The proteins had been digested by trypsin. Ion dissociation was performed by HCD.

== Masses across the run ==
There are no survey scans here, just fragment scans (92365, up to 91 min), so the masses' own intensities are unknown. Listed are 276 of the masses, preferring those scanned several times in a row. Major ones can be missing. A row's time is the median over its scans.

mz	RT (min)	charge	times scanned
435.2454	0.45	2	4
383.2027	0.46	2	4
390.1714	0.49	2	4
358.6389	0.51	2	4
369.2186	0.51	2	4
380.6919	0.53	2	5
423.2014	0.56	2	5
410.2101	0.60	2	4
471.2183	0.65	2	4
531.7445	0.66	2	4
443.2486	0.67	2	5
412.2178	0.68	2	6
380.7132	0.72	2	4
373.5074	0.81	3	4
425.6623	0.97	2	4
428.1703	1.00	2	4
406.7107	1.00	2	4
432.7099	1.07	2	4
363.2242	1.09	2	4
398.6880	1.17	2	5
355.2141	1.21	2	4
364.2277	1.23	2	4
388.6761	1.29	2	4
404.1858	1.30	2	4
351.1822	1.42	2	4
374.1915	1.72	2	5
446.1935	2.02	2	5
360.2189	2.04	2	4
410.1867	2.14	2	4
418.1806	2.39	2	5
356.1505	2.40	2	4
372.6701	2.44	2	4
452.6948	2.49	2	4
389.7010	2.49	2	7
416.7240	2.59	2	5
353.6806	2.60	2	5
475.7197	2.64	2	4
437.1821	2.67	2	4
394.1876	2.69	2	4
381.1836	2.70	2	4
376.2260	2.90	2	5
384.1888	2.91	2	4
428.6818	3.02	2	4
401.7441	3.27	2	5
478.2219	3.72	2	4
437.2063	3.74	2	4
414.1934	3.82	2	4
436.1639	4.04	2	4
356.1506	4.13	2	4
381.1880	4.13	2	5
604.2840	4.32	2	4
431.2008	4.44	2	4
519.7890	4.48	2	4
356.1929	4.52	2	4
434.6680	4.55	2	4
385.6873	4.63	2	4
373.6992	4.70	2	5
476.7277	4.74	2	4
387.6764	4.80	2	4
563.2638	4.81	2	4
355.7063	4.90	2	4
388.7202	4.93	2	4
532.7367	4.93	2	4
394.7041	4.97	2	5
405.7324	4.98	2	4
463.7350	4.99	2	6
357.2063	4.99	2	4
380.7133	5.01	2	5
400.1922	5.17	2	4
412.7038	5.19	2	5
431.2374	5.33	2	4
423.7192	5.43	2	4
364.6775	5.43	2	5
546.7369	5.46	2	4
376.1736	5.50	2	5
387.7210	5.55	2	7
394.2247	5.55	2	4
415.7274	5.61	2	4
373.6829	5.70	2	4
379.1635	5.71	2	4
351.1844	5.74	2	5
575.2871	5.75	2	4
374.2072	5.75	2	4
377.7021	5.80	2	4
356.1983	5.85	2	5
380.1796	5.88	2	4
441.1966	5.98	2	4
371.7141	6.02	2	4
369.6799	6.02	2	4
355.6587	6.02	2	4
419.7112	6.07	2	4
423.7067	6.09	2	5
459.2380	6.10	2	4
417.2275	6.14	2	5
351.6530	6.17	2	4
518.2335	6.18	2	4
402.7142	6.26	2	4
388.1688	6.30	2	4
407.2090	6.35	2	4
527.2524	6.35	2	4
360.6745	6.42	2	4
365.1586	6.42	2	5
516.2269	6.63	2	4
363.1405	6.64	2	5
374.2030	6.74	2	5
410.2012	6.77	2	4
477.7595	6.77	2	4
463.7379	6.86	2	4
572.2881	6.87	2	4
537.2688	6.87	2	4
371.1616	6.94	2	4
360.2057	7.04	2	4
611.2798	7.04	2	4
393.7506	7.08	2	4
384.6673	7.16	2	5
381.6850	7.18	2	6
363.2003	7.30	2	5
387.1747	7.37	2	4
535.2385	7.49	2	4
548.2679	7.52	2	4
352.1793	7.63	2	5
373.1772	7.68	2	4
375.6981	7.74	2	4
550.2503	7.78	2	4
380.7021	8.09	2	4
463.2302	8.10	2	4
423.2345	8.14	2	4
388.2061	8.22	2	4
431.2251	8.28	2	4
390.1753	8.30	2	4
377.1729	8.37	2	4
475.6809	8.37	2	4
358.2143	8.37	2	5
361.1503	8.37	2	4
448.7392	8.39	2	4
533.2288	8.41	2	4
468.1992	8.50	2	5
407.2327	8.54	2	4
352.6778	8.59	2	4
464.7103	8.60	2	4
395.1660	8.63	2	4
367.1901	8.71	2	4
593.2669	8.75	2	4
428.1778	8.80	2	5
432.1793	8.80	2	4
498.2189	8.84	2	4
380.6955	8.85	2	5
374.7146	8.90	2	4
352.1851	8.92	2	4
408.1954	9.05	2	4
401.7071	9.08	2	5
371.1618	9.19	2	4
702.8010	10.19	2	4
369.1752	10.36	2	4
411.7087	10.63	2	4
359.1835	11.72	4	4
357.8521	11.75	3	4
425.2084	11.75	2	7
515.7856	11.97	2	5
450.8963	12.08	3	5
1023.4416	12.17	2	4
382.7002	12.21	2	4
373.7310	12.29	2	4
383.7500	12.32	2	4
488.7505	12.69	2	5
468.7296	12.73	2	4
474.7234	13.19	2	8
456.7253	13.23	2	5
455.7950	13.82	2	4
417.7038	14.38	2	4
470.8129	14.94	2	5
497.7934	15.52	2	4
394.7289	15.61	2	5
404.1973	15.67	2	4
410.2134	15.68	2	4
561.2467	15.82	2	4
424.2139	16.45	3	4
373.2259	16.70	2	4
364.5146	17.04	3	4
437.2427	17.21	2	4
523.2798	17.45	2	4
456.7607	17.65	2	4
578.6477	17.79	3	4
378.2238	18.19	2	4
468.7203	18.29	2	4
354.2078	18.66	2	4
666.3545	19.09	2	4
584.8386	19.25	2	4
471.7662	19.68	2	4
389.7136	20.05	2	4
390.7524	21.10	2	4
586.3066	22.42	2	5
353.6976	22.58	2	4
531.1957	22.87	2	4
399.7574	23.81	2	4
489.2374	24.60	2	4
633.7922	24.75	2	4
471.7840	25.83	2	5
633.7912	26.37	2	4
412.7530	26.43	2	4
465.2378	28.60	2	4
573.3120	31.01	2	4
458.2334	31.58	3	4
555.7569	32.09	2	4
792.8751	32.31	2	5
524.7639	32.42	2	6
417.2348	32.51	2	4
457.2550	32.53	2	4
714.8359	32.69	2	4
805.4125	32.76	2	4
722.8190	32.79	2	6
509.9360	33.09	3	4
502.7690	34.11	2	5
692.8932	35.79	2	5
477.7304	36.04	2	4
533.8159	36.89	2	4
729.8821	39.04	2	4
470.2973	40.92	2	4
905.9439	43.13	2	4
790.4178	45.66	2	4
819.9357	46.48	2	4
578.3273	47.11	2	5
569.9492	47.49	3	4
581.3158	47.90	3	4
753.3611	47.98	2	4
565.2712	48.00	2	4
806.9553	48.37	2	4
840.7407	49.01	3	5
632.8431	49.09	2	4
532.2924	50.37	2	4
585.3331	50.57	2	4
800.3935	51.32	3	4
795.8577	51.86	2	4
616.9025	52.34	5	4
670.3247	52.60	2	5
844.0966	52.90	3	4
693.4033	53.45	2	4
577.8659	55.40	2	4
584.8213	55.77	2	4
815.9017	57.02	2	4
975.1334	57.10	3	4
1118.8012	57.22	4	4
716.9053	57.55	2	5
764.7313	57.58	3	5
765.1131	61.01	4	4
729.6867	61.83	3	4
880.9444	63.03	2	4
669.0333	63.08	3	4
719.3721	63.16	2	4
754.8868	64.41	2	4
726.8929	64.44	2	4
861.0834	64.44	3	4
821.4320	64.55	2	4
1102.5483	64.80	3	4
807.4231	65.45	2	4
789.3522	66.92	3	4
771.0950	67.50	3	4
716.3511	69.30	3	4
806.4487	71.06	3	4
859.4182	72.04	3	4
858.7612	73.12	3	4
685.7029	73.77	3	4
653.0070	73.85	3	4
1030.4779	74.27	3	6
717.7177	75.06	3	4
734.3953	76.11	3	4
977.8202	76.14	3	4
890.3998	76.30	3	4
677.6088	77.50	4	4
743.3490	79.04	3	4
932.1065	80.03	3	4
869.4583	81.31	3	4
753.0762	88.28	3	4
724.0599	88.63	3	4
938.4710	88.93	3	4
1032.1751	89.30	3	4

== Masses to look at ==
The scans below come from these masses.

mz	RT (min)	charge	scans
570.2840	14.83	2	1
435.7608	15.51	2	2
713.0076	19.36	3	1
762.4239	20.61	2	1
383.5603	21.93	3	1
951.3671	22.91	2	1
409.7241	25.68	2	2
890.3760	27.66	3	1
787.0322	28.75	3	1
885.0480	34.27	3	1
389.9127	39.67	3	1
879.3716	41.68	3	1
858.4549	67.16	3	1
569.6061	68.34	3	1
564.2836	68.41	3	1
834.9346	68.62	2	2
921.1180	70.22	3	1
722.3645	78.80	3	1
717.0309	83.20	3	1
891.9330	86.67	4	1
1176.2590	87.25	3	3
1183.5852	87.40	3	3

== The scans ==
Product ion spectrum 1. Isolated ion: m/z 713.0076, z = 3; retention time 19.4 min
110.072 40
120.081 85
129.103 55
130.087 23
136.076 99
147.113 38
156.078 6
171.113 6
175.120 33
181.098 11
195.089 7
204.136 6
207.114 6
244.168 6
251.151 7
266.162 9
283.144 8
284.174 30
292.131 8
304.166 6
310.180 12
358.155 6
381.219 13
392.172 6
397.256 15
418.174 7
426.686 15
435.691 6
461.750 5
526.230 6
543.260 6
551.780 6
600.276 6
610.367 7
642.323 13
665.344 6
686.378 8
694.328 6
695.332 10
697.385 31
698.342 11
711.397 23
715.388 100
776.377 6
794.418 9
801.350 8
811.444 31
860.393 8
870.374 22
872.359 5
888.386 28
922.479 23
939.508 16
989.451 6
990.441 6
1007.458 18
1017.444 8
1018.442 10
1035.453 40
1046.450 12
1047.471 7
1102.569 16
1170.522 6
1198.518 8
Peptide call: QREEGNSSFYQNSNVLHK
Estimated probability: 0.99
Marked peaks: {"147.113": "y1", "284.174": "y2", "397.256": "y3", "610.367": "y5", "811.444": "y7", "939.508": "y8", "1102.569": "y9", "551.780": "y9^2+", "543.260": "b4", "600.276": "b5", "801.350": "b7", "888.386": "b8", "1035.453": "b9", "1198.518": "b10", "129.103": "y1-H2O", "130.087": "y1-NH3", "266.162": "y2-H2O", "794.418": "y7-NH3", "922.479": "y8-NH3", "461.750": "y8-NH3^2+", "526.230": "b4-NH3", "292.131": "b5-NH3^2+", "392.172": "b7-H2O^2+", "870.374": "b8-H2O", "435.691": "b8-H2O^2+", "1017.444": "b9-H2O", "1018.442": "b9-NH3", "860.393": "a8", "1007.458": "a9", "1170.522": "a10", "251.151": "int. LH", "110.072": "Imm-H", "120.081": "Imm-F", "136.076": "Imm-Y"}

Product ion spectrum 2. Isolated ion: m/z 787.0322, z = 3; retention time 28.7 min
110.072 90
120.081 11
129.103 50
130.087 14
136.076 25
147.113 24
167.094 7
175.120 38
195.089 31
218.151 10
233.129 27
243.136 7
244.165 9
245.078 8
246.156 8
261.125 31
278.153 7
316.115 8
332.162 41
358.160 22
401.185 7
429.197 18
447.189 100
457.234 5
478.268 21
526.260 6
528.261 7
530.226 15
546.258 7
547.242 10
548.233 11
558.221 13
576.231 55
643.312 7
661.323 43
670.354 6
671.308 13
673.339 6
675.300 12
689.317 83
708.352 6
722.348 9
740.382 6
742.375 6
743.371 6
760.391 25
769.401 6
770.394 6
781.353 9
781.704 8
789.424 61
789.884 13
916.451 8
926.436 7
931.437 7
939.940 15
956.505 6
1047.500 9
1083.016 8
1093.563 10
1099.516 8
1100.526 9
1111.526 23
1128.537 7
Peptide call: HGANQSADFFRPDNQEGIEAR
Estimated probability: 0.90
Marked peaks: {"175.120": "y1", "246.156": "y2", "916.451": "y8", "1128.537": "y10", "789.884": "y13^2+", "926.436": "y16^2+", "1047.500": "y18^2+", "1083.016": "y19^2+", "1111.526": "y20^2+", "195.089": "b2", "167.094": "a2", "781.353": "precursor-NH3^3+", "429.197": "int. EGIE", "110.072": "Imm-H", "120.081": "Imm-F"}

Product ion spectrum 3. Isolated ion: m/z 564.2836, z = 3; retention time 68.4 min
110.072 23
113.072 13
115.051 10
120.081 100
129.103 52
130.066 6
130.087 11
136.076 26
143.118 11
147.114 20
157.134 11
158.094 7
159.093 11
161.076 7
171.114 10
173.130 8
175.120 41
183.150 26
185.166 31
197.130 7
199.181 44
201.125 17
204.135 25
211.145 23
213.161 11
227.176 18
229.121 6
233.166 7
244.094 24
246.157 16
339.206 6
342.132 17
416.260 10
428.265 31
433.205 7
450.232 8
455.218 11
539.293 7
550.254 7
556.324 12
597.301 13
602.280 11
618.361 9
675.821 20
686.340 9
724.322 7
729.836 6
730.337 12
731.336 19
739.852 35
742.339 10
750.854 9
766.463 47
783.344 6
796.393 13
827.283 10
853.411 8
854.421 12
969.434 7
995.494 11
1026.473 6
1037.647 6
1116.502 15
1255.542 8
Peptide call: VLQFAGIEDVFTSSR + a sodium ion in place of a proton (+21.982 Da) (site open)
Estimated probability: 0.90
Marked peaks: {"175.120": "y1", "450.232": "y4", "597.301": "y5", "602.280": "y11^2+", "675.821": "y12^2+", "739.852": "y13^2+", "796.393": "y14^2+", "213.161": "b2", "158.094": "y1-NH3", "433.205": "y4-NH3", "731.336": "y13-NH3^2+", "185.166": "a2", "120.081": "Imm-F"}

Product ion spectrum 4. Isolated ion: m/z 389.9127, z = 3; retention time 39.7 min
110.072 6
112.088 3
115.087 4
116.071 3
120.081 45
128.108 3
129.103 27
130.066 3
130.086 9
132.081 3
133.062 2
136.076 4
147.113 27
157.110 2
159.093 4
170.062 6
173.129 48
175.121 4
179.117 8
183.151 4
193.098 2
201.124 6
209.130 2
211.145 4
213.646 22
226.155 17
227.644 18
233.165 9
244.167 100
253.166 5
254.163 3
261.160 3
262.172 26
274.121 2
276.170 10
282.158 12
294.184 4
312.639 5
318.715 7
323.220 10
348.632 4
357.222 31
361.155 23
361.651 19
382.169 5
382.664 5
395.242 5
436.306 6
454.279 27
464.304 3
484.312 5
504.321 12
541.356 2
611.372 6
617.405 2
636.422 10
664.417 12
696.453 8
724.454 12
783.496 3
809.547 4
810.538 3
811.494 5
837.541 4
Peptide call: SLRPPLFLPK
Estimated probability: 0.99
Marked peaks: {"147.113": "y1", "244.167": "y2", "504.321": "y4", "617.405": "y5", "484.312": "y8^2+", "201.124": "b2", "357.222": "b3", "179.117": "b3^2+", "454.279": "b4", "227.644": "b4^2+", "276.170": "b5^2+", "664.417": "b6", "811.494": "b7", "129.103": "y1-H2O", "130.086": "y1-NH3", "226.155": "y2-H2O", "173.129": "a2", "636.422": "a6", "783.496": "a7", "183.151": "int. PL-CO", "211.145": "int. PL", "233.165": "int. LF-CO", "254.163": "int. RP", "261.160": "int. LF", "112.088": "Imm-R-NH3", "120.081": "Imm-F"}

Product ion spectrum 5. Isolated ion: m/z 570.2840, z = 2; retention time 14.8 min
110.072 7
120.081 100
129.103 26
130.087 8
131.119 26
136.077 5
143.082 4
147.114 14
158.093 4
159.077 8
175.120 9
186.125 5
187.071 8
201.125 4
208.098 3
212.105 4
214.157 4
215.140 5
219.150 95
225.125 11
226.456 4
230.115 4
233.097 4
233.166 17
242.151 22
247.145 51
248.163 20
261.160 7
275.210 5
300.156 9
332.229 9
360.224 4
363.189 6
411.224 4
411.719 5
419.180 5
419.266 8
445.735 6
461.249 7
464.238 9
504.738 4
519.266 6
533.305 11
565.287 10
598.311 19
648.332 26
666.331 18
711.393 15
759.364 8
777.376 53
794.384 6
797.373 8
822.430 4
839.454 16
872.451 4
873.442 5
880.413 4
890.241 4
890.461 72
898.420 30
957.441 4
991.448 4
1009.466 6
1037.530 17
Peptide call: IQTMTTTDTK
Estimated probability: 0.99
Marked peaks: {"147.114": "y1", "248.163": "y2", "363.189": "y3", "464.238": "y4", "565.287": "y5", "666.331": "y6", "797.373": "y7", "898.420": "y8", "242.151": "b2", "777.376": "b7", "129.103": "y1-H2O", "130.087": "y1-NH3", "648.332": "y6-H2O", "880.413": "y8-H2O", "1009.466": "y9-NH3", "504.738": "y9-H2O^2+", "225.125": "b2-NH3", "759.364": "b7-H2O", "214.157": "a2", "419.180": "int. TTTD"}
Looks chimeric with: VFLEDNSGKK (2+), giving b2 247.145, y2 275.210, y3 332.229, y4 419.266, y5 533.305, y8 890.461, y9 1037.530

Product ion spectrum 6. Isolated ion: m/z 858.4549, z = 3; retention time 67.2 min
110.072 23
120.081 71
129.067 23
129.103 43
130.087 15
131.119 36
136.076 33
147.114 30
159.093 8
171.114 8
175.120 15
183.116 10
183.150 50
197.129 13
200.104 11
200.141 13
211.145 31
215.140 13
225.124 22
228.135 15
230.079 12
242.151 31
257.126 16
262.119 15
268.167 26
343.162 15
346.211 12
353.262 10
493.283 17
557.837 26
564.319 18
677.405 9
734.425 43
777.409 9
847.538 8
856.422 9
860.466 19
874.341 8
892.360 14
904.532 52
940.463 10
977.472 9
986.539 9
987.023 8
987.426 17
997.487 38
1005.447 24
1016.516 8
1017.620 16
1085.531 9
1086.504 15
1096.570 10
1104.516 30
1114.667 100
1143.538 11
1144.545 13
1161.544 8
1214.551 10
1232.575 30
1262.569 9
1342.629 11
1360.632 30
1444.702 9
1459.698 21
Peptide call: ESGFYGGHGIVGAQVPLGIGLAFAQK
Estimated probability: 0.99
Marked peaks: {"147.114": "y1", "346.211": "y3", "493.283": "y4", "564.319": "y5", "677.405": "y6", "734.425": "y7", "904.532": "y9", "1017.620": "y10", "1114.667": "y11", "557.837": "y11^2+", "892.360": "b9", "1005.447": "b10", "1104.516": "b11", "1161.544": "b12", "1232.575": "b13", "1360.632": "b14", "1459.698": "b15", "129.103": "y1-H2O", "130.087": "y1-NH3", "874.341": "b9-H2O", "987.426": "b10-H2O", "1086.504": "b11-H2O", "1143.538": "b12-H2O", "1214.551": "b13-H2O", "1342.629": "b14-H2O", "940.463": "b20-NH3^2+", "129.067": "int. GA", "171.114": "int. GI", "183.150": "int. PL-CO", "197.129": "int. VP", "200.104": "int. AQ", "200.141": "int. QV-CO", "211.145": "int. PL", "228.135": "int. QV", "242.151": "int. GLA", "257.126": "int. GAQ", "268.167": "int. PLG", "110.072": "Imm-H", "120.081": "Imm-F", "136.076": "Imm-Y", "1144.545": "b12-H2O M+1"}

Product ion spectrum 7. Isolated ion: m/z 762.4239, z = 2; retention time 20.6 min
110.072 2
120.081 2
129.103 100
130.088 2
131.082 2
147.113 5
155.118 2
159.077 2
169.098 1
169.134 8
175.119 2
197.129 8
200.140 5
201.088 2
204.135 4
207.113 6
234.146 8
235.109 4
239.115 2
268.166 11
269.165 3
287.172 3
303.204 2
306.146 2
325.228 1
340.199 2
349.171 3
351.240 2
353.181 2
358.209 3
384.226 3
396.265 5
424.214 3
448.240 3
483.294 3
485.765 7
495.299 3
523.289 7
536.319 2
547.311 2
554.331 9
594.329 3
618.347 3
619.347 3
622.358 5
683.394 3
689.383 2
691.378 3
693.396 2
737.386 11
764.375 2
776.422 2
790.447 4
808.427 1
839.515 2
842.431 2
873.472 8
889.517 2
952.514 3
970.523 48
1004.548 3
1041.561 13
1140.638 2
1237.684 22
Peptide call: SAKPVAPPSAAVVDSK
Estimated probability: 0.99
Marked peaks: {"147.113": "y1", "234.146": "y2", "349.171": "y3", "448.240": "y4", "547.311": "y5", "618.347": "y6", "689.383": "y7", "776.422": "y8", "873.472": "y9", "970.523": "y10", "485.765": "y10^2+", "1041.561": "y11", "1140.638": "y12", "1237.684": "y13", "619.347": "y13^2+", "683.394": "y14^2+", "159.077": "b2", "287.172": "b3", "384.226": "b4", "483.294": "b5", "554.331": "b6", "129.103": "y1-H2O", "130.088": "y1-NH3", "952.514": "y10-H2O", "269.165": "b3-H2O", "536.319": "b6-H2O", "131.082": "a2", "169.098": "int. AP", "169.134": "int. PV-CO", "197.129": "int. PV", "200.140": "int. AK", "268.166": "int. PVA", "353.181": "int. APPS", "523.289": "int. PPSAAV"}

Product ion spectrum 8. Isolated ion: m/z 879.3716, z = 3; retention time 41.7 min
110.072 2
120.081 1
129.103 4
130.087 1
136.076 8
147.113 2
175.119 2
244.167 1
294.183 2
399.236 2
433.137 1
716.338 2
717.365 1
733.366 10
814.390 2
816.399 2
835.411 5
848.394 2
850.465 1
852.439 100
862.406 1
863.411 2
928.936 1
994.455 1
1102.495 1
Peptide call: GN[-17.0265]DYSEMSQAYRPSHADATYDFK
Estimated probability: 0.35
Marked peaks: {"147.113": "y1", "294.183": "y2", "928.936": "y16^2+", "994.455": "y17^2+", "1102.495": "y19^2+", "433.137": "b4", "129.103": "y1-H2O", "130.087": "y1-NH3", "110.072": "Imm-H", "120.081": "Imm-F", "136.076": "Imm-Y"}

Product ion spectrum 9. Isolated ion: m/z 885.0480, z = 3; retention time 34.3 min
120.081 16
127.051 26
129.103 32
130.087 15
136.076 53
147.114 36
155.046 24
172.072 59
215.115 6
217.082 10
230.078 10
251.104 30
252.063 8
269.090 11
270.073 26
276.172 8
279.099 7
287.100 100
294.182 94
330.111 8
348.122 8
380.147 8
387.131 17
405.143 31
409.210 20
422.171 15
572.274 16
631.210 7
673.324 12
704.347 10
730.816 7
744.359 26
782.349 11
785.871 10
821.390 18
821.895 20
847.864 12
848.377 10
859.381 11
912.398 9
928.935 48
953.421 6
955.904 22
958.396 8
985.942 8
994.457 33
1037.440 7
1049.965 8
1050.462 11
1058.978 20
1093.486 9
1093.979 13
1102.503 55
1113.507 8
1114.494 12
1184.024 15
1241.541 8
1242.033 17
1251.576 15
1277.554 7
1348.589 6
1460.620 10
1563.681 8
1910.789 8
Peptide call: GNDYSEMSQAYRPSHADATYDFK
Estimated probability: 0.99
Marked peaks: {"147.114": "y1", "294.182": "y2", "409.210": "y3", "572.274": "y4", "673.324": "y5", "744.359": "y6", "859.381": "y7", "1251.576": "y11", "785.871": "y13^2+", "821.390": "y14^2+", "928.935": "y16^2+", "994.457": "y17^2+", "1058.978": "y18^2+", "1102.503": "y19^2+", "1184.024": "y20^2+", "1241.541": "y21^2+", "172.072": "b2", "287.100": "b3", "129.103": "y1-H2O", "130.087": "y1-NH3", "276.172": "y2-H2O", "1050.462": "y9-NH3", "985.942": "y17-NH3^2+", "1049.965": "y18-H2O^2+", "1093.486": "y19-H2O^2+", "1093.979": "y19-NH3^2+", "155.046": "b2-NH3", "269.090": "b3-H2O", "270.073": "b3-NH3", "217.082": "int. SE", "230.078": "int. ND", "251.104": "int. YS", "279.099": "int. DY", "330.111": "int. SEM-H2O", "348.122": "int. SEM", "380.147": "int. YSE", "120.081": "Imm-F", "136.076": "Imm-Y", "821.895": "y14^2+ M+1", "1242.033": "y21^2+ M+1"}

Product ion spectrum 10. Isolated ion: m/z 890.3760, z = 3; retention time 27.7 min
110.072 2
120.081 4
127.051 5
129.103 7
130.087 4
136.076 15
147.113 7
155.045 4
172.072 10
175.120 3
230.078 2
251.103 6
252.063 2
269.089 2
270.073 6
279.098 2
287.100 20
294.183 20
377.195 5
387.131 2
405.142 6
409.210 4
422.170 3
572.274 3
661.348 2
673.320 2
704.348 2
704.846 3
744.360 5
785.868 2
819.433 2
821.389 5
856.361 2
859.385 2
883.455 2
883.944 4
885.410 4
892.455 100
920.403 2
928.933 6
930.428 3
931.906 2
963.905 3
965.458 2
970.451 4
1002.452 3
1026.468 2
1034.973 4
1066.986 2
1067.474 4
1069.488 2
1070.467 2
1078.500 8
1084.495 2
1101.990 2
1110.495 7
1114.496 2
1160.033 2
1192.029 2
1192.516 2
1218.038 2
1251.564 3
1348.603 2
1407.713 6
Relative to scan 9, the neutral mass is about 15.98 Da heavier. The peaks in common include that scan's y4, y5, y6, y7, y11, y13^2+, y14^2+ and y16^2+. Moved by the same mass, divided by the ion's charge: scan 9's y17^2+ to 1002.452, y18^2+ to 1066.986, y19^2+ to 1110.495, y20^2+ to 1192.029.
Peptide call: GNDYSEM[+15.9949]SQAYRPSHADATYDFK
Estimated probability: 0.99
Marked peaks: {"147.113": "y1", "294.183": "y2", "409.210": "y3", "572.274": "y4", "673.320": "y5", "744.360": "y6", "859.385": "y7", "930.428": "y8", "1067.474": "y9", "1251.564": "y11", "704.348": "y12^2+", "785.868": "y13^2+", "821.389": "y14^2+", "885.410": "y15^2+", "928.933": "y16^2+", "1002.452": "y17^2+", "1066.986": "y18^2+", "1110.495": "y19^2+", "1192.029": "y20^2+", "172.072": "b2", "287.100": "b3", "129.103": "y1-H2O", "130.087": "y1-NH3", "970.451": "y17-CH4SO^2+", "1034.973": "y18-CH4SO^2+", "1101.990": "y19-NH3^2+", "155.045": "b2-NH3", "269.089": "b3-H2O", "270.073": "b3-NH3", "230.078": "int. ND", "251.103": "int. YS", "279.098": "int. DY", "110.072": "Imm-H", "120.081": "Imm-F", "136.076": "Imm-Y", "704.846": "y12^2+ M+1"}

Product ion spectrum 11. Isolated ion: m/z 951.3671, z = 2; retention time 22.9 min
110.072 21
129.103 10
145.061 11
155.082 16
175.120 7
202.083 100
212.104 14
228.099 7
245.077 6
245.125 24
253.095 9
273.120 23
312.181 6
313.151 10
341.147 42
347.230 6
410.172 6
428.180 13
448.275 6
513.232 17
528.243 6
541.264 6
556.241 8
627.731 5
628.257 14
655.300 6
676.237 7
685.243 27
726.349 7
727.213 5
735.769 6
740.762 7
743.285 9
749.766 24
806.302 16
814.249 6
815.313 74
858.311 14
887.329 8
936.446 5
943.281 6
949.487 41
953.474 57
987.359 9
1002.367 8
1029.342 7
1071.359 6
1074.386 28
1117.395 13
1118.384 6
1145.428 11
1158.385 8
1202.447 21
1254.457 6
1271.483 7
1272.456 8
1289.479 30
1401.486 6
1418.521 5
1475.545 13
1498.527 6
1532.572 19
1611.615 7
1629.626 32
Peptide call: SGGAPGGESGASEDDDHDEL
Estimated probability: 0.99
Marked peaks: {"513.232": "y4", "628.257": "y5", "743.285": "y6", "858.311": "y7", "987.359": "y8", "1074.386": "y9", "1145.428": "y10", "1202.447": "y11", "1289.479": "y12", "1418.521": "y13", "1475.545": "y14", "1532.572": "y15", "1629.626": "y16", "815.313": "y16^2+", "145.061": "b2", "202.083": "b3", "273.120": "b4", "1611.615": "y16-H2O", "806.302": "y16-H2O^2+", "245.125": "a4", "155.082": "int. PG", "212.104": "int. PGG", "245.077": "int. ED", "253.095": "int. DH", "341.147": "int. PGGE", "428.180": "int. PGGES", "110.072": "Imm-H"}

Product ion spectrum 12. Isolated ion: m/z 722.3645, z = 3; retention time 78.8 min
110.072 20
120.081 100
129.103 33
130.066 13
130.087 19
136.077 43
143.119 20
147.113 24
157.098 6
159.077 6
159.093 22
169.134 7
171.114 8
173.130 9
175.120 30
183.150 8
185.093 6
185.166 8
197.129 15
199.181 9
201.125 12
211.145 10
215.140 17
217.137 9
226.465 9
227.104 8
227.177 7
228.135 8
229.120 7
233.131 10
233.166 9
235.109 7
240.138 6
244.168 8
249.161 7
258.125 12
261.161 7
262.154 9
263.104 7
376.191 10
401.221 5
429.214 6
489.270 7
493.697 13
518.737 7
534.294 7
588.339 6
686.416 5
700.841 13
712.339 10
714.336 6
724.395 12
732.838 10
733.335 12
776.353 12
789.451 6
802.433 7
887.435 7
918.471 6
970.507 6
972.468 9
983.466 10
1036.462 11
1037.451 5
Peptide call: FDLLVLPPSFPYGGM[+15.9949]ENPR
Estimated probability: 0.90
Marked peaks: {"175.120": "y1", "776.353": "y7", "1036.462": "y9", "518.737": "y9^2+", "732.838": "y13^2+", "263.104": "b2", "376.191": "b3", "489.270": "b4", "588.339": "b5", "712.339": "y7-CH4SO", "700.841": "y13-CH4SO^2+", "235.109": "a2", "429.214": "int. PPSF", "120.081": "Imm-F", "136.077": "Imm-Y", "733.335": "y13^2+ M+1"}

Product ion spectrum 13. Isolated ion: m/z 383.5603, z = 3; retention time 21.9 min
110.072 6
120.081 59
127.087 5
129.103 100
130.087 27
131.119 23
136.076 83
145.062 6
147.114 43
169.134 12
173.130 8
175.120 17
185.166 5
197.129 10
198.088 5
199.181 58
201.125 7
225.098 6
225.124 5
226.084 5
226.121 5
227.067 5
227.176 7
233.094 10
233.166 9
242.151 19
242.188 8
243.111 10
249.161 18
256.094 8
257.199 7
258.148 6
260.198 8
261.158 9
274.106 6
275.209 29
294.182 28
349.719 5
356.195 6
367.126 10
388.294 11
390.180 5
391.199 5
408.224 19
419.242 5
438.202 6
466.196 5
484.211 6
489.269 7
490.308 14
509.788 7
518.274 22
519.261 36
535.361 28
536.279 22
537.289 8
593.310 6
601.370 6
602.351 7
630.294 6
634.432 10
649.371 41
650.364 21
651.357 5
Peptide call: no reliable match

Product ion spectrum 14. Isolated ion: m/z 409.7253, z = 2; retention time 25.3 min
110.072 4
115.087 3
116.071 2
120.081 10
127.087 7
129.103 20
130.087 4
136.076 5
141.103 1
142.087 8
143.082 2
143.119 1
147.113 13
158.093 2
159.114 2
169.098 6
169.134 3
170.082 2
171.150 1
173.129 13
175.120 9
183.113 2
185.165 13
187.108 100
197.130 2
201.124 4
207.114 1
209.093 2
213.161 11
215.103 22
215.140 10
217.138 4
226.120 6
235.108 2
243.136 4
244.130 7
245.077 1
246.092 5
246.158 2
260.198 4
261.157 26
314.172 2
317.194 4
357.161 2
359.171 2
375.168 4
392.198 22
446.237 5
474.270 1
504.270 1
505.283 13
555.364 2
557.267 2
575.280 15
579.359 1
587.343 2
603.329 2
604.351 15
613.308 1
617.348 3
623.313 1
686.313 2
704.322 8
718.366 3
Peptide call: DVVIMNK
Estimated probability: 0.85
Marked peaks: {"147.113": "y1", "261.157": "y2", "392.198": "y3", "505.283": "y4", "604.351": "y5", "215.103": "b2", "314.172": "b3", "129.103": "y1-H2O", "130.087": "y1-NH3", "244.130": "y2-NH3", "375.168": "y3-NH3", "187.108": "a2", "185.165": "int. VI-CO", "213.161": "int. VI", "246.092": "int. MN"}

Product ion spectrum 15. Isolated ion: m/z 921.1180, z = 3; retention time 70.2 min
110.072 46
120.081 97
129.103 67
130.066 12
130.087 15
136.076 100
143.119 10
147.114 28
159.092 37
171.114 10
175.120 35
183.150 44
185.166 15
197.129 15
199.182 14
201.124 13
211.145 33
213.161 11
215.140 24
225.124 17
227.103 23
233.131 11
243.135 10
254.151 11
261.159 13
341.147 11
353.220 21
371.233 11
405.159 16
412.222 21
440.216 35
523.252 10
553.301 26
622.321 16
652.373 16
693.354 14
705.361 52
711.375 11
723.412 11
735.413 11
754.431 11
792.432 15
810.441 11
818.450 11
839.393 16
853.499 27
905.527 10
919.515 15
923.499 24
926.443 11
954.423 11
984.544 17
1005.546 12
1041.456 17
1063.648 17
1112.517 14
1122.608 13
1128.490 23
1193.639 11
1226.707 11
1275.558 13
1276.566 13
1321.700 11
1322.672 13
Peptide call: LALYHGVVPIYMEFSSDAEETFSR
Estimated probability: 0.90
Marked peaks: {"175.120": "y1", "839.393": "y7", "954.423": "y8", "1041.456": "y9", "1128.490": "y10", "1275.558": "y11", "754.431": "b7", "853.499": "b8", "1226.707": "b11", "353.220": "int. GVVP", "110.072": "Imm-H", "120.081": "Imm-F", "136.076": "Imm-Y", "1276.566": "y11 M+1"}

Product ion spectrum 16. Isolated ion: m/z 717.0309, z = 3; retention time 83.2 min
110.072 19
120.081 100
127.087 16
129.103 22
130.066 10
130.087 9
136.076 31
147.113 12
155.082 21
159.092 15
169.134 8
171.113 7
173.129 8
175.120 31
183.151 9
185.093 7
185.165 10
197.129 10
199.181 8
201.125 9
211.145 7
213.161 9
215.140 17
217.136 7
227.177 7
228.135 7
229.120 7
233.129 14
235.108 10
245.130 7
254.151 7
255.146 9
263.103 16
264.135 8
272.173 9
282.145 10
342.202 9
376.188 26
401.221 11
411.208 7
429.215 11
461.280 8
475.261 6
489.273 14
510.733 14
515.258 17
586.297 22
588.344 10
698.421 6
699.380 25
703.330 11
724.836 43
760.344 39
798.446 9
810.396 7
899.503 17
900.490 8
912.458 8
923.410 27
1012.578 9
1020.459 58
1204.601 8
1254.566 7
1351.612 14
Relative to scan 12, the neutral mass is about 16.00 Da lighter. Recurring here: scan 12's b2, b3, b4, b5 and y1. Shifted by that mass, divided by the ion's charge: scan 12's y7 to 760.344, y9 to 1020.459, y9^2+ to 510.733, y13^2+ to 724.836.
Peptide call: FDLLVLPPSFPYGGMENPR
Estimated probability: 0.99
Marked peaks: {"175.120": "y1", "272.173": "y2", "515.258": "y4", "703.330": "y6", "760.344": "y7", "923.410": "y8", "1020.459": "y9", "510.733": "y9^2+", "1254.566": "y11", "1351.612": "y12", "724.836": "y13^2+", "263.103": "b2", "376.188": "b3", "489.273": "b4", "588.344": "b5", "255.146": "y2-NH3", "235.108": "a2", "461.280": "a4", "183.151": "int. LP-CO", "185.093": "int. PS", "185.165": "int. LV-CO", "199.181": "int. LL-CO", "201.125": "int. DL-CO", "211.145": "int. LP", "213.161": "int. LV", "217.136": "int. FP-CO", "227.177": "int. LL", "229.120": "int. DL", "245.130": "int. FP", "264.135": "int. PPS-H2O", "282.145": "int. PPS", "342.202": "int. DLL", "429.215": "int. PPSF", "120.081": "Imm-F", "136.076": "Imm-Y"}

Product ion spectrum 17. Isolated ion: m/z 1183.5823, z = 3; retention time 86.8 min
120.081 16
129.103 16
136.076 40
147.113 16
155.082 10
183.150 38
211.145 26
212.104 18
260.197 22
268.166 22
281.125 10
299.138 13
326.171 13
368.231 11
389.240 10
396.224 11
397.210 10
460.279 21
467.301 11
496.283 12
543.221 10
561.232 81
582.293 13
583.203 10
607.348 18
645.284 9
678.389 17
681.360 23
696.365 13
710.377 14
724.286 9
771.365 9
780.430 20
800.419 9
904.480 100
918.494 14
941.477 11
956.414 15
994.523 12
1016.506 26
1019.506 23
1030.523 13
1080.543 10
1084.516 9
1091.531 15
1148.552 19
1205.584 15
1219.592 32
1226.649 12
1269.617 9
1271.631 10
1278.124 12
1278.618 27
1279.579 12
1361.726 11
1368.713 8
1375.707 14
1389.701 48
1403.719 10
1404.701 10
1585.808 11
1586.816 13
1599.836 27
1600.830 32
Peptide call: VAGGPLGEVVDPLYPGGSFDPLGLAEDPEAFAELK with a sodium ion in place of a proton (+21.982 Da) (unlocalised)
Estimated probability: 0.40
Marked peaks: {"147.113": "y1", "260.197": "y2", "389.240": "y3", "460.279": "y4", "607.348": "y5", "678.389": "y6", "904.480": "y8", "1019.506": "y9", "1148.552": "y10", "1219.592": "y11", "1599.836": "y15", "800.419": "y15^2+", "1080.543": "y21^2+", "681.360": "b8", "780.430": "b9", "1016.506": "b11", "1226.649": "b13", "1389.701": "b14", "129.103": "y1-H2O", "155.082": "int. GP", "183.150": "int. PL-CO", "211.145": "int. PL", "212.104": "int. GGP", "268.166": "int. GPL", "299.138": "int. PGGS", "326.171": "int. DPL", "397.210": "int. PLGE", "561.232": "int. PGGSFD", "120.081": "Imm-F", "136.076": "Imm-Y", "1600.830": "y15 M+1"}

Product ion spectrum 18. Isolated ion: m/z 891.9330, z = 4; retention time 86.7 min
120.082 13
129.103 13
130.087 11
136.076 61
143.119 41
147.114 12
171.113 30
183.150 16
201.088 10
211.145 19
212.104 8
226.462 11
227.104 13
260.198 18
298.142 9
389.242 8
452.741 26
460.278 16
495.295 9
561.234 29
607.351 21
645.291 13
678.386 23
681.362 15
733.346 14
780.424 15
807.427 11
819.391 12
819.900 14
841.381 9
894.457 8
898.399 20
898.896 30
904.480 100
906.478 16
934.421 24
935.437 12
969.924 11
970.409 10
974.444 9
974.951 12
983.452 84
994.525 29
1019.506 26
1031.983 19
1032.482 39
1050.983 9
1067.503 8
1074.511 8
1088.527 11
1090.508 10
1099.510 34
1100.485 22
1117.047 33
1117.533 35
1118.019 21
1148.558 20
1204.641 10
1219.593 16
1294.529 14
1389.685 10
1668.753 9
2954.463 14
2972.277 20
Peptide call: VAGGPLGEVVDPLYPGGSFDPLGLAEDPEAFAELK + a potassium ion in place of a proton (+37.956 Da) (site open)
Estimated probability: 0.90
Marked peaks: {"147.114": "y1", "260.198": "y2", "389.242": "y3", "460.278": "y4", "607.351": "y5", "678.386": "y6", "807.427": "y7", "904.480": "y8", "452.741": "y8^2+", "1019.506": "y9", "1148.558": "y10", "1219.593": "y11", "1389.685": "y13", "1050.983": "y20^2+", "1099.510": "y21^2+", "171.113": "b2", "495.295": "b6", "681.362": "b8", "780.424": "b9", "994.525": "b11", "129.103": "y1-H2O", "130.087": "y1-NH3", "1090.508": "y21-H2O^2+", "143.119": "a2", "183.150": "int. PL-CO", "201.088": "int. AE", "211.145": "int. PL", "212.104": "int. GGP", "227.104": "int. PE", "298.142": "int. PEA", "645.291": "int. PEAFAE", "120.082": "Imm-F", "136.076": "Imm-Y"}

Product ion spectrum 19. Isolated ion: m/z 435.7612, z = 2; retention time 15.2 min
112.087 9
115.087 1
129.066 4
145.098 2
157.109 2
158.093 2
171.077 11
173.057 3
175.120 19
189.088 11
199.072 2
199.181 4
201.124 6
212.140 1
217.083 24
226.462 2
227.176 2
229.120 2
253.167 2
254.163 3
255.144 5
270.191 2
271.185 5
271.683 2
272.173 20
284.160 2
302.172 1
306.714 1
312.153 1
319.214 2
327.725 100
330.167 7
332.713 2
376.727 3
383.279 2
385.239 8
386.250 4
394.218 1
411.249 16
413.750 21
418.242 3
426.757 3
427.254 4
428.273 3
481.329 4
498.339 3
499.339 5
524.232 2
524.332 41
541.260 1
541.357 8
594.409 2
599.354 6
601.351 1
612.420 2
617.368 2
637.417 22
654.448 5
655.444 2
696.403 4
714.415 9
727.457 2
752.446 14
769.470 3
Peptide call: TDILRPR
Estimated probability: 0.85
Could also be: TDIIRPR, probability 0.15
I/L variants: identical fragment masses.
Marked peaks, assuming the first: {"175.120": "y1", "272.173": "y2", "428.273": "y3", "541.357": "y4", "271.185": "y4^2+", "654.448": "y5", "327.725": "y5^2+", "769.470": "y6", "385.239": "y6^2+", "217.083": "b2", "330.167": "b3", "599.354": "b5", "696.403": "b6", "157.109": "y1-H2O", "158.093": "y1-NH3", "254.163": "y2-H2O", "255.144": "y2-NH3", "411.249": "y3-NH3", "524.332": "y4-NH3", "637.417": "y5-NH3", "319.214": "y5-NH3^2+", "752.446": "y6-NH3", "376.727": "y6-NH3^2+", "199.072": "b2-H2O", "189.088": "a2", "302.172": "a3", "426.757": "precursor-H2O^2+", "427.254": "precursor-NH3^2+", "199.181": "int. IL-CO", "201.124": "int. DI-CO", "227.176": "int. IL", "229.120": "int. DI", "270.191": "int. LR", "383.279": "int. ILR", "112.087": "Imm-R-NH3"}

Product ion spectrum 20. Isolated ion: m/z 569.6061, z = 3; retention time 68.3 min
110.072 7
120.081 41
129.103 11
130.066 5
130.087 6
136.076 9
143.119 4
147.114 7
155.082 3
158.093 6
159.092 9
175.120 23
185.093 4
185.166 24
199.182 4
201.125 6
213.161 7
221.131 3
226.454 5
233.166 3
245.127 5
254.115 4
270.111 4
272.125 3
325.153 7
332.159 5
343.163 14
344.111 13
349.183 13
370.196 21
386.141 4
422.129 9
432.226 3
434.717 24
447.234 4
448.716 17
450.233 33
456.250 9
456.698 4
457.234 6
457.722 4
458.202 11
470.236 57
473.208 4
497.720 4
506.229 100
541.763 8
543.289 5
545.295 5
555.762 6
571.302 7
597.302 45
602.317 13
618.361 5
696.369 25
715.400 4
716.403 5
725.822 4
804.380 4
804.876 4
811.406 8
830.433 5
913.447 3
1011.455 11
Relative to scan 3, this peptide measures about 15.97 Da heavier. Recurring here: that scan's b2, y1, y4 and y5. Moved by the same mass, divided by the ion's charge: that scan's y14^2+ to 804.380.
Peptide call: VLQFAGIEDVFTSSR + a calcium ion in place of two protons (+37.947 Da) (site open)
Estimated probability: 0.90
Marked peaks: {"175.120": "y1", "349.183": "y3", "450.233": "y4", "597.302": "y5", "696.369": "y6", "811.406": "y7", "804.380": "y14^2+", "213.161": "b2", "1011.455": "b9", "158.093": "y1-NH3", "245.127": "y2-NH3", "332.159": "y3-NH3", "432.226": "y4-H2O", "185.166": "a2", "120.081": "Imm-F", "804.876": "y14^2+ M+1"}

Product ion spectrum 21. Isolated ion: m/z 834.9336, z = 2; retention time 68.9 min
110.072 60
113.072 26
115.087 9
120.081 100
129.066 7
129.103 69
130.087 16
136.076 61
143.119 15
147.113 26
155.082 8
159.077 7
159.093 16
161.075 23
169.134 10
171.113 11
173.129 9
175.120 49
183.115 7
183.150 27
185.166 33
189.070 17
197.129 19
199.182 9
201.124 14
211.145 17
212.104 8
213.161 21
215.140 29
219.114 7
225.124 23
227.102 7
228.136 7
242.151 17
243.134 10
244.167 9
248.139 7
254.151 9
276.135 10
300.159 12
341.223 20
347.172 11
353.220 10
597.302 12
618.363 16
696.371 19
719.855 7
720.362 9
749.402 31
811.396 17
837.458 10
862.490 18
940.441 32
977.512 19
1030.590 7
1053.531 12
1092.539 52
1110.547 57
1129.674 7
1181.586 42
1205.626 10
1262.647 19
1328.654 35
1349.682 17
Relative to scan 3, the neutral mass is about 21.98 Da lighter. Shared peaks include scan 3's b2, y1 and y5.
Peptide call: VLQFAGIEDVFTSSR
Estimated probability: 0.99
Marked peaks: {"175.120": "y1", "597.302": "y5", "696.371": "y6", "811.396": "y7", "940.441": "y8", "1053.531": "y9", "1110.547": "y10", "1181.586": "y11", "1328.654": "y12", "213.161": "b2", "341.223": "b3", "1092.539": "y10-H2O", "719.855": "y13-H2O^2+", "185.166": "a2", "242.151": "int. AGI", "276.135": "int. FAG", "300.159": "int. GIE", "347.172": "int. QFA", "120.081": "Imm-F", "720.362": "y13-H2O^2+ M+1"}
Looks chimeric with: GMESGIDDIMTSLAAR (2+), giving b2 189.070, y6 618.363, y7 749.402, y8 862.490, y9 977.512, y11 1205.626, y12 1262.647, y13 1349.682

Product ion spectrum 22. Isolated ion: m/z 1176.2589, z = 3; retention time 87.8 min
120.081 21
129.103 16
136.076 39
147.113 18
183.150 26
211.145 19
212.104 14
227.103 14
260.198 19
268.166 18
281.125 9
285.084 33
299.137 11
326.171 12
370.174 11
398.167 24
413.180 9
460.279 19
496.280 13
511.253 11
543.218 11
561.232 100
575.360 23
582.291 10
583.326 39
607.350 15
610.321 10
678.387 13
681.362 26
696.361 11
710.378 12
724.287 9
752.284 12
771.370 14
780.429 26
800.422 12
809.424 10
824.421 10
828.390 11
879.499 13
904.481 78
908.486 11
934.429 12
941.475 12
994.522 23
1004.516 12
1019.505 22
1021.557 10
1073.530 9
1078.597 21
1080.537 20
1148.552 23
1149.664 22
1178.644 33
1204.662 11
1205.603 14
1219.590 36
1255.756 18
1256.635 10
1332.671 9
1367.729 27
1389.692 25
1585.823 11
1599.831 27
Against scan 18, the neutral mass is about 37.95 Da lighter. Shared peaks include that scan's y4, y5, y6, y8, y9, y10, y11 and y13. Shifted by that mass, divided by the ion's charge: that scan's y21^2+ to 1080.537.
Peptide call: VAGGPLGEVVDPLYPGGSFDPLGLAEDPEAFAELK
Estimated probability: 0.99
Marked peaks: {"147.113": "y1", "260.198": "y2", "460.279": "y4", "607.350": "y5", "678.387": "y6", "904.481": "y8", "1019.505": "y9", "1148.552": "y10", "1219.590": "y11", "1332.671": "y12", "1389.692": "y13", "1599.831": "y15", "800.422": "y15^2+", "1080.537": "y21^2+", "681.362": "b8", "780.429": "b9", "879.499": "b10", "994.522": "b11", "1204.662": "b13", "1367.729": "b14", "129.103": "y1-H2O", "183.150": "int. PL-CO", "211.145": "int. PL", "212.104": "int. GGP", "227.103": "int. PE", "268.166": "int. GPL", "299.137": "int. PGGS", "326.171": "int. DPL", "496.280": "int. PLGEV", "561.232": "int. PGGSFD", "120.081": "Imm-F", "136.076": "Imm-Y"}

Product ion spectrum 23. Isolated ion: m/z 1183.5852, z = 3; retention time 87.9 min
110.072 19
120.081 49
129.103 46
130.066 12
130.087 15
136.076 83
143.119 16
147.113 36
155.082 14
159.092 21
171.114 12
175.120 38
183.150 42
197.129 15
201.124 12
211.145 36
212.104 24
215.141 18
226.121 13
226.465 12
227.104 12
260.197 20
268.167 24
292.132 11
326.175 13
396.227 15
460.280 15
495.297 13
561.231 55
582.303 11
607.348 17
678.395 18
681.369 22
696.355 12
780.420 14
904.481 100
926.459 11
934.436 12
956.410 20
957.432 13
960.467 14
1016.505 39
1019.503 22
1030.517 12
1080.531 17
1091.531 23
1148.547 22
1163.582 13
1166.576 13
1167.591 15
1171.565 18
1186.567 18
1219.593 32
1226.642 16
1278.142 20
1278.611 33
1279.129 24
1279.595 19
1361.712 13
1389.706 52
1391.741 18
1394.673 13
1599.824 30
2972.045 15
Relative to scan 22, the neutral mass is about 21.98 Da heavier. Shared peaks include scan 22's y5, y6, y8, y9, y10, y11, y15 and y21^2+. Shifted by that mass: that scan's b11 to 1016.505, b13 to 1226.642, b14 to 1389.706.
Peptide call: VAGGPLGEVVDPLYPGGSFDPLGLAEDPEAFAELK plus a sodium ion in place of a proton (+21.982 Da), site not determined
Estimated probability: 0.90
Marked peaks: {"147.113": "y1", "260.197": "y2", "460.280": "y4", "607.348": "y5", "678.395": "y6", "904.481": "y8", "1019.503": "y9", "1148.547": "y10", "1219.593": "y11", "1599.824": "y15", "1080.531": "y21^2+", "171.114": "b2", "495.297": "b6", "681.369": "b8", "780.420": "b9", "1016.505": "b11", "1226.642": "b13", "1389.706": "b14", "129.103": "y1-H2O", "130.087": "y1-NH3", "143.119": "a2", "1361.712": "a14", "155.082": "int. GP", "183.150": "int. PL-CO", "211.145": "int. PL", "212.104": "int. GGP", "227.104": "int. PE", "268.167": "int. GPL", "292.132": "int. GSF", "561.231": "int. PGGSFD", "120.081": "Imm-F", "136.076": "Imm-Y"}

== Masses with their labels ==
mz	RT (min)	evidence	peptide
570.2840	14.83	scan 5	IQTMTTTDTK
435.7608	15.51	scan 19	TDILRPR
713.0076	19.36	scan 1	QREEGNSSFYQNSNVLHK
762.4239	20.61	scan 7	SAKPVAPPSAAVVDSK
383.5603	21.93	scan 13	unassigned
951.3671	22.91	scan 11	SGGAPGGESGASEDDDHDEL
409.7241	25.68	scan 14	DVVIMNK
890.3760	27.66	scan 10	GNDYSEM[+15.9949]SQAYRPSHADATYDFK
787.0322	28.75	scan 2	HGANQSADFFRPDNQEGIEAR
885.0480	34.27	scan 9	GNDYSEMSQAYRPSHADATYDFK
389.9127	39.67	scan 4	SLRPPLFLPK
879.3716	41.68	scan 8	GN[-17.0265]DYSEMSQAYRPSHADATYDFK (only a guess)
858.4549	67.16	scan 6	ESGFYGGHGIVGAQVPLGIGLAFAQK
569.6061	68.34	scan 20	VLQFAGIEDVFTSSR with a calcium ion in place of two protons (+37.947 Da); the site is not settled
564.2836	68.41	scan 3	VLQFAGIEDVFTSSR and a sodium ion in place of a proton (+21.982 Da), position not fixed by the fragments
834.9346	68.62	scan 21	VLQFAGIEDVFTSSR
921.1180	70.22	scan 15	LALYHGVVPIYMEFSSDAEETFSR
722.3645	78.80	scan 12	FDLLVLPPSFPYGGM[+15.9949]ENPR
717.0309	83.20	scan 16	FDLLVLPPSFPYGGMENPR
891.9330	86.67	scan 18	VAGGPLGEVVDPLYPGGSFDPLGLAEDPEAFAELK, carrying a potassium ion in place of a proton (+37.956 Da) at an undetermined site
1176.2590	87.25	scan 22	VAGGPLGEVVDPLYPGGSFDPLGLAEDPEAFAELK
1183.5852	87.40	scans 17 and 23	VAGGPLGEVVDPLYPGGSFDPLGLAEDPEAFAELK + a sodium ion in place of a proton (+21.982 Da) (site open)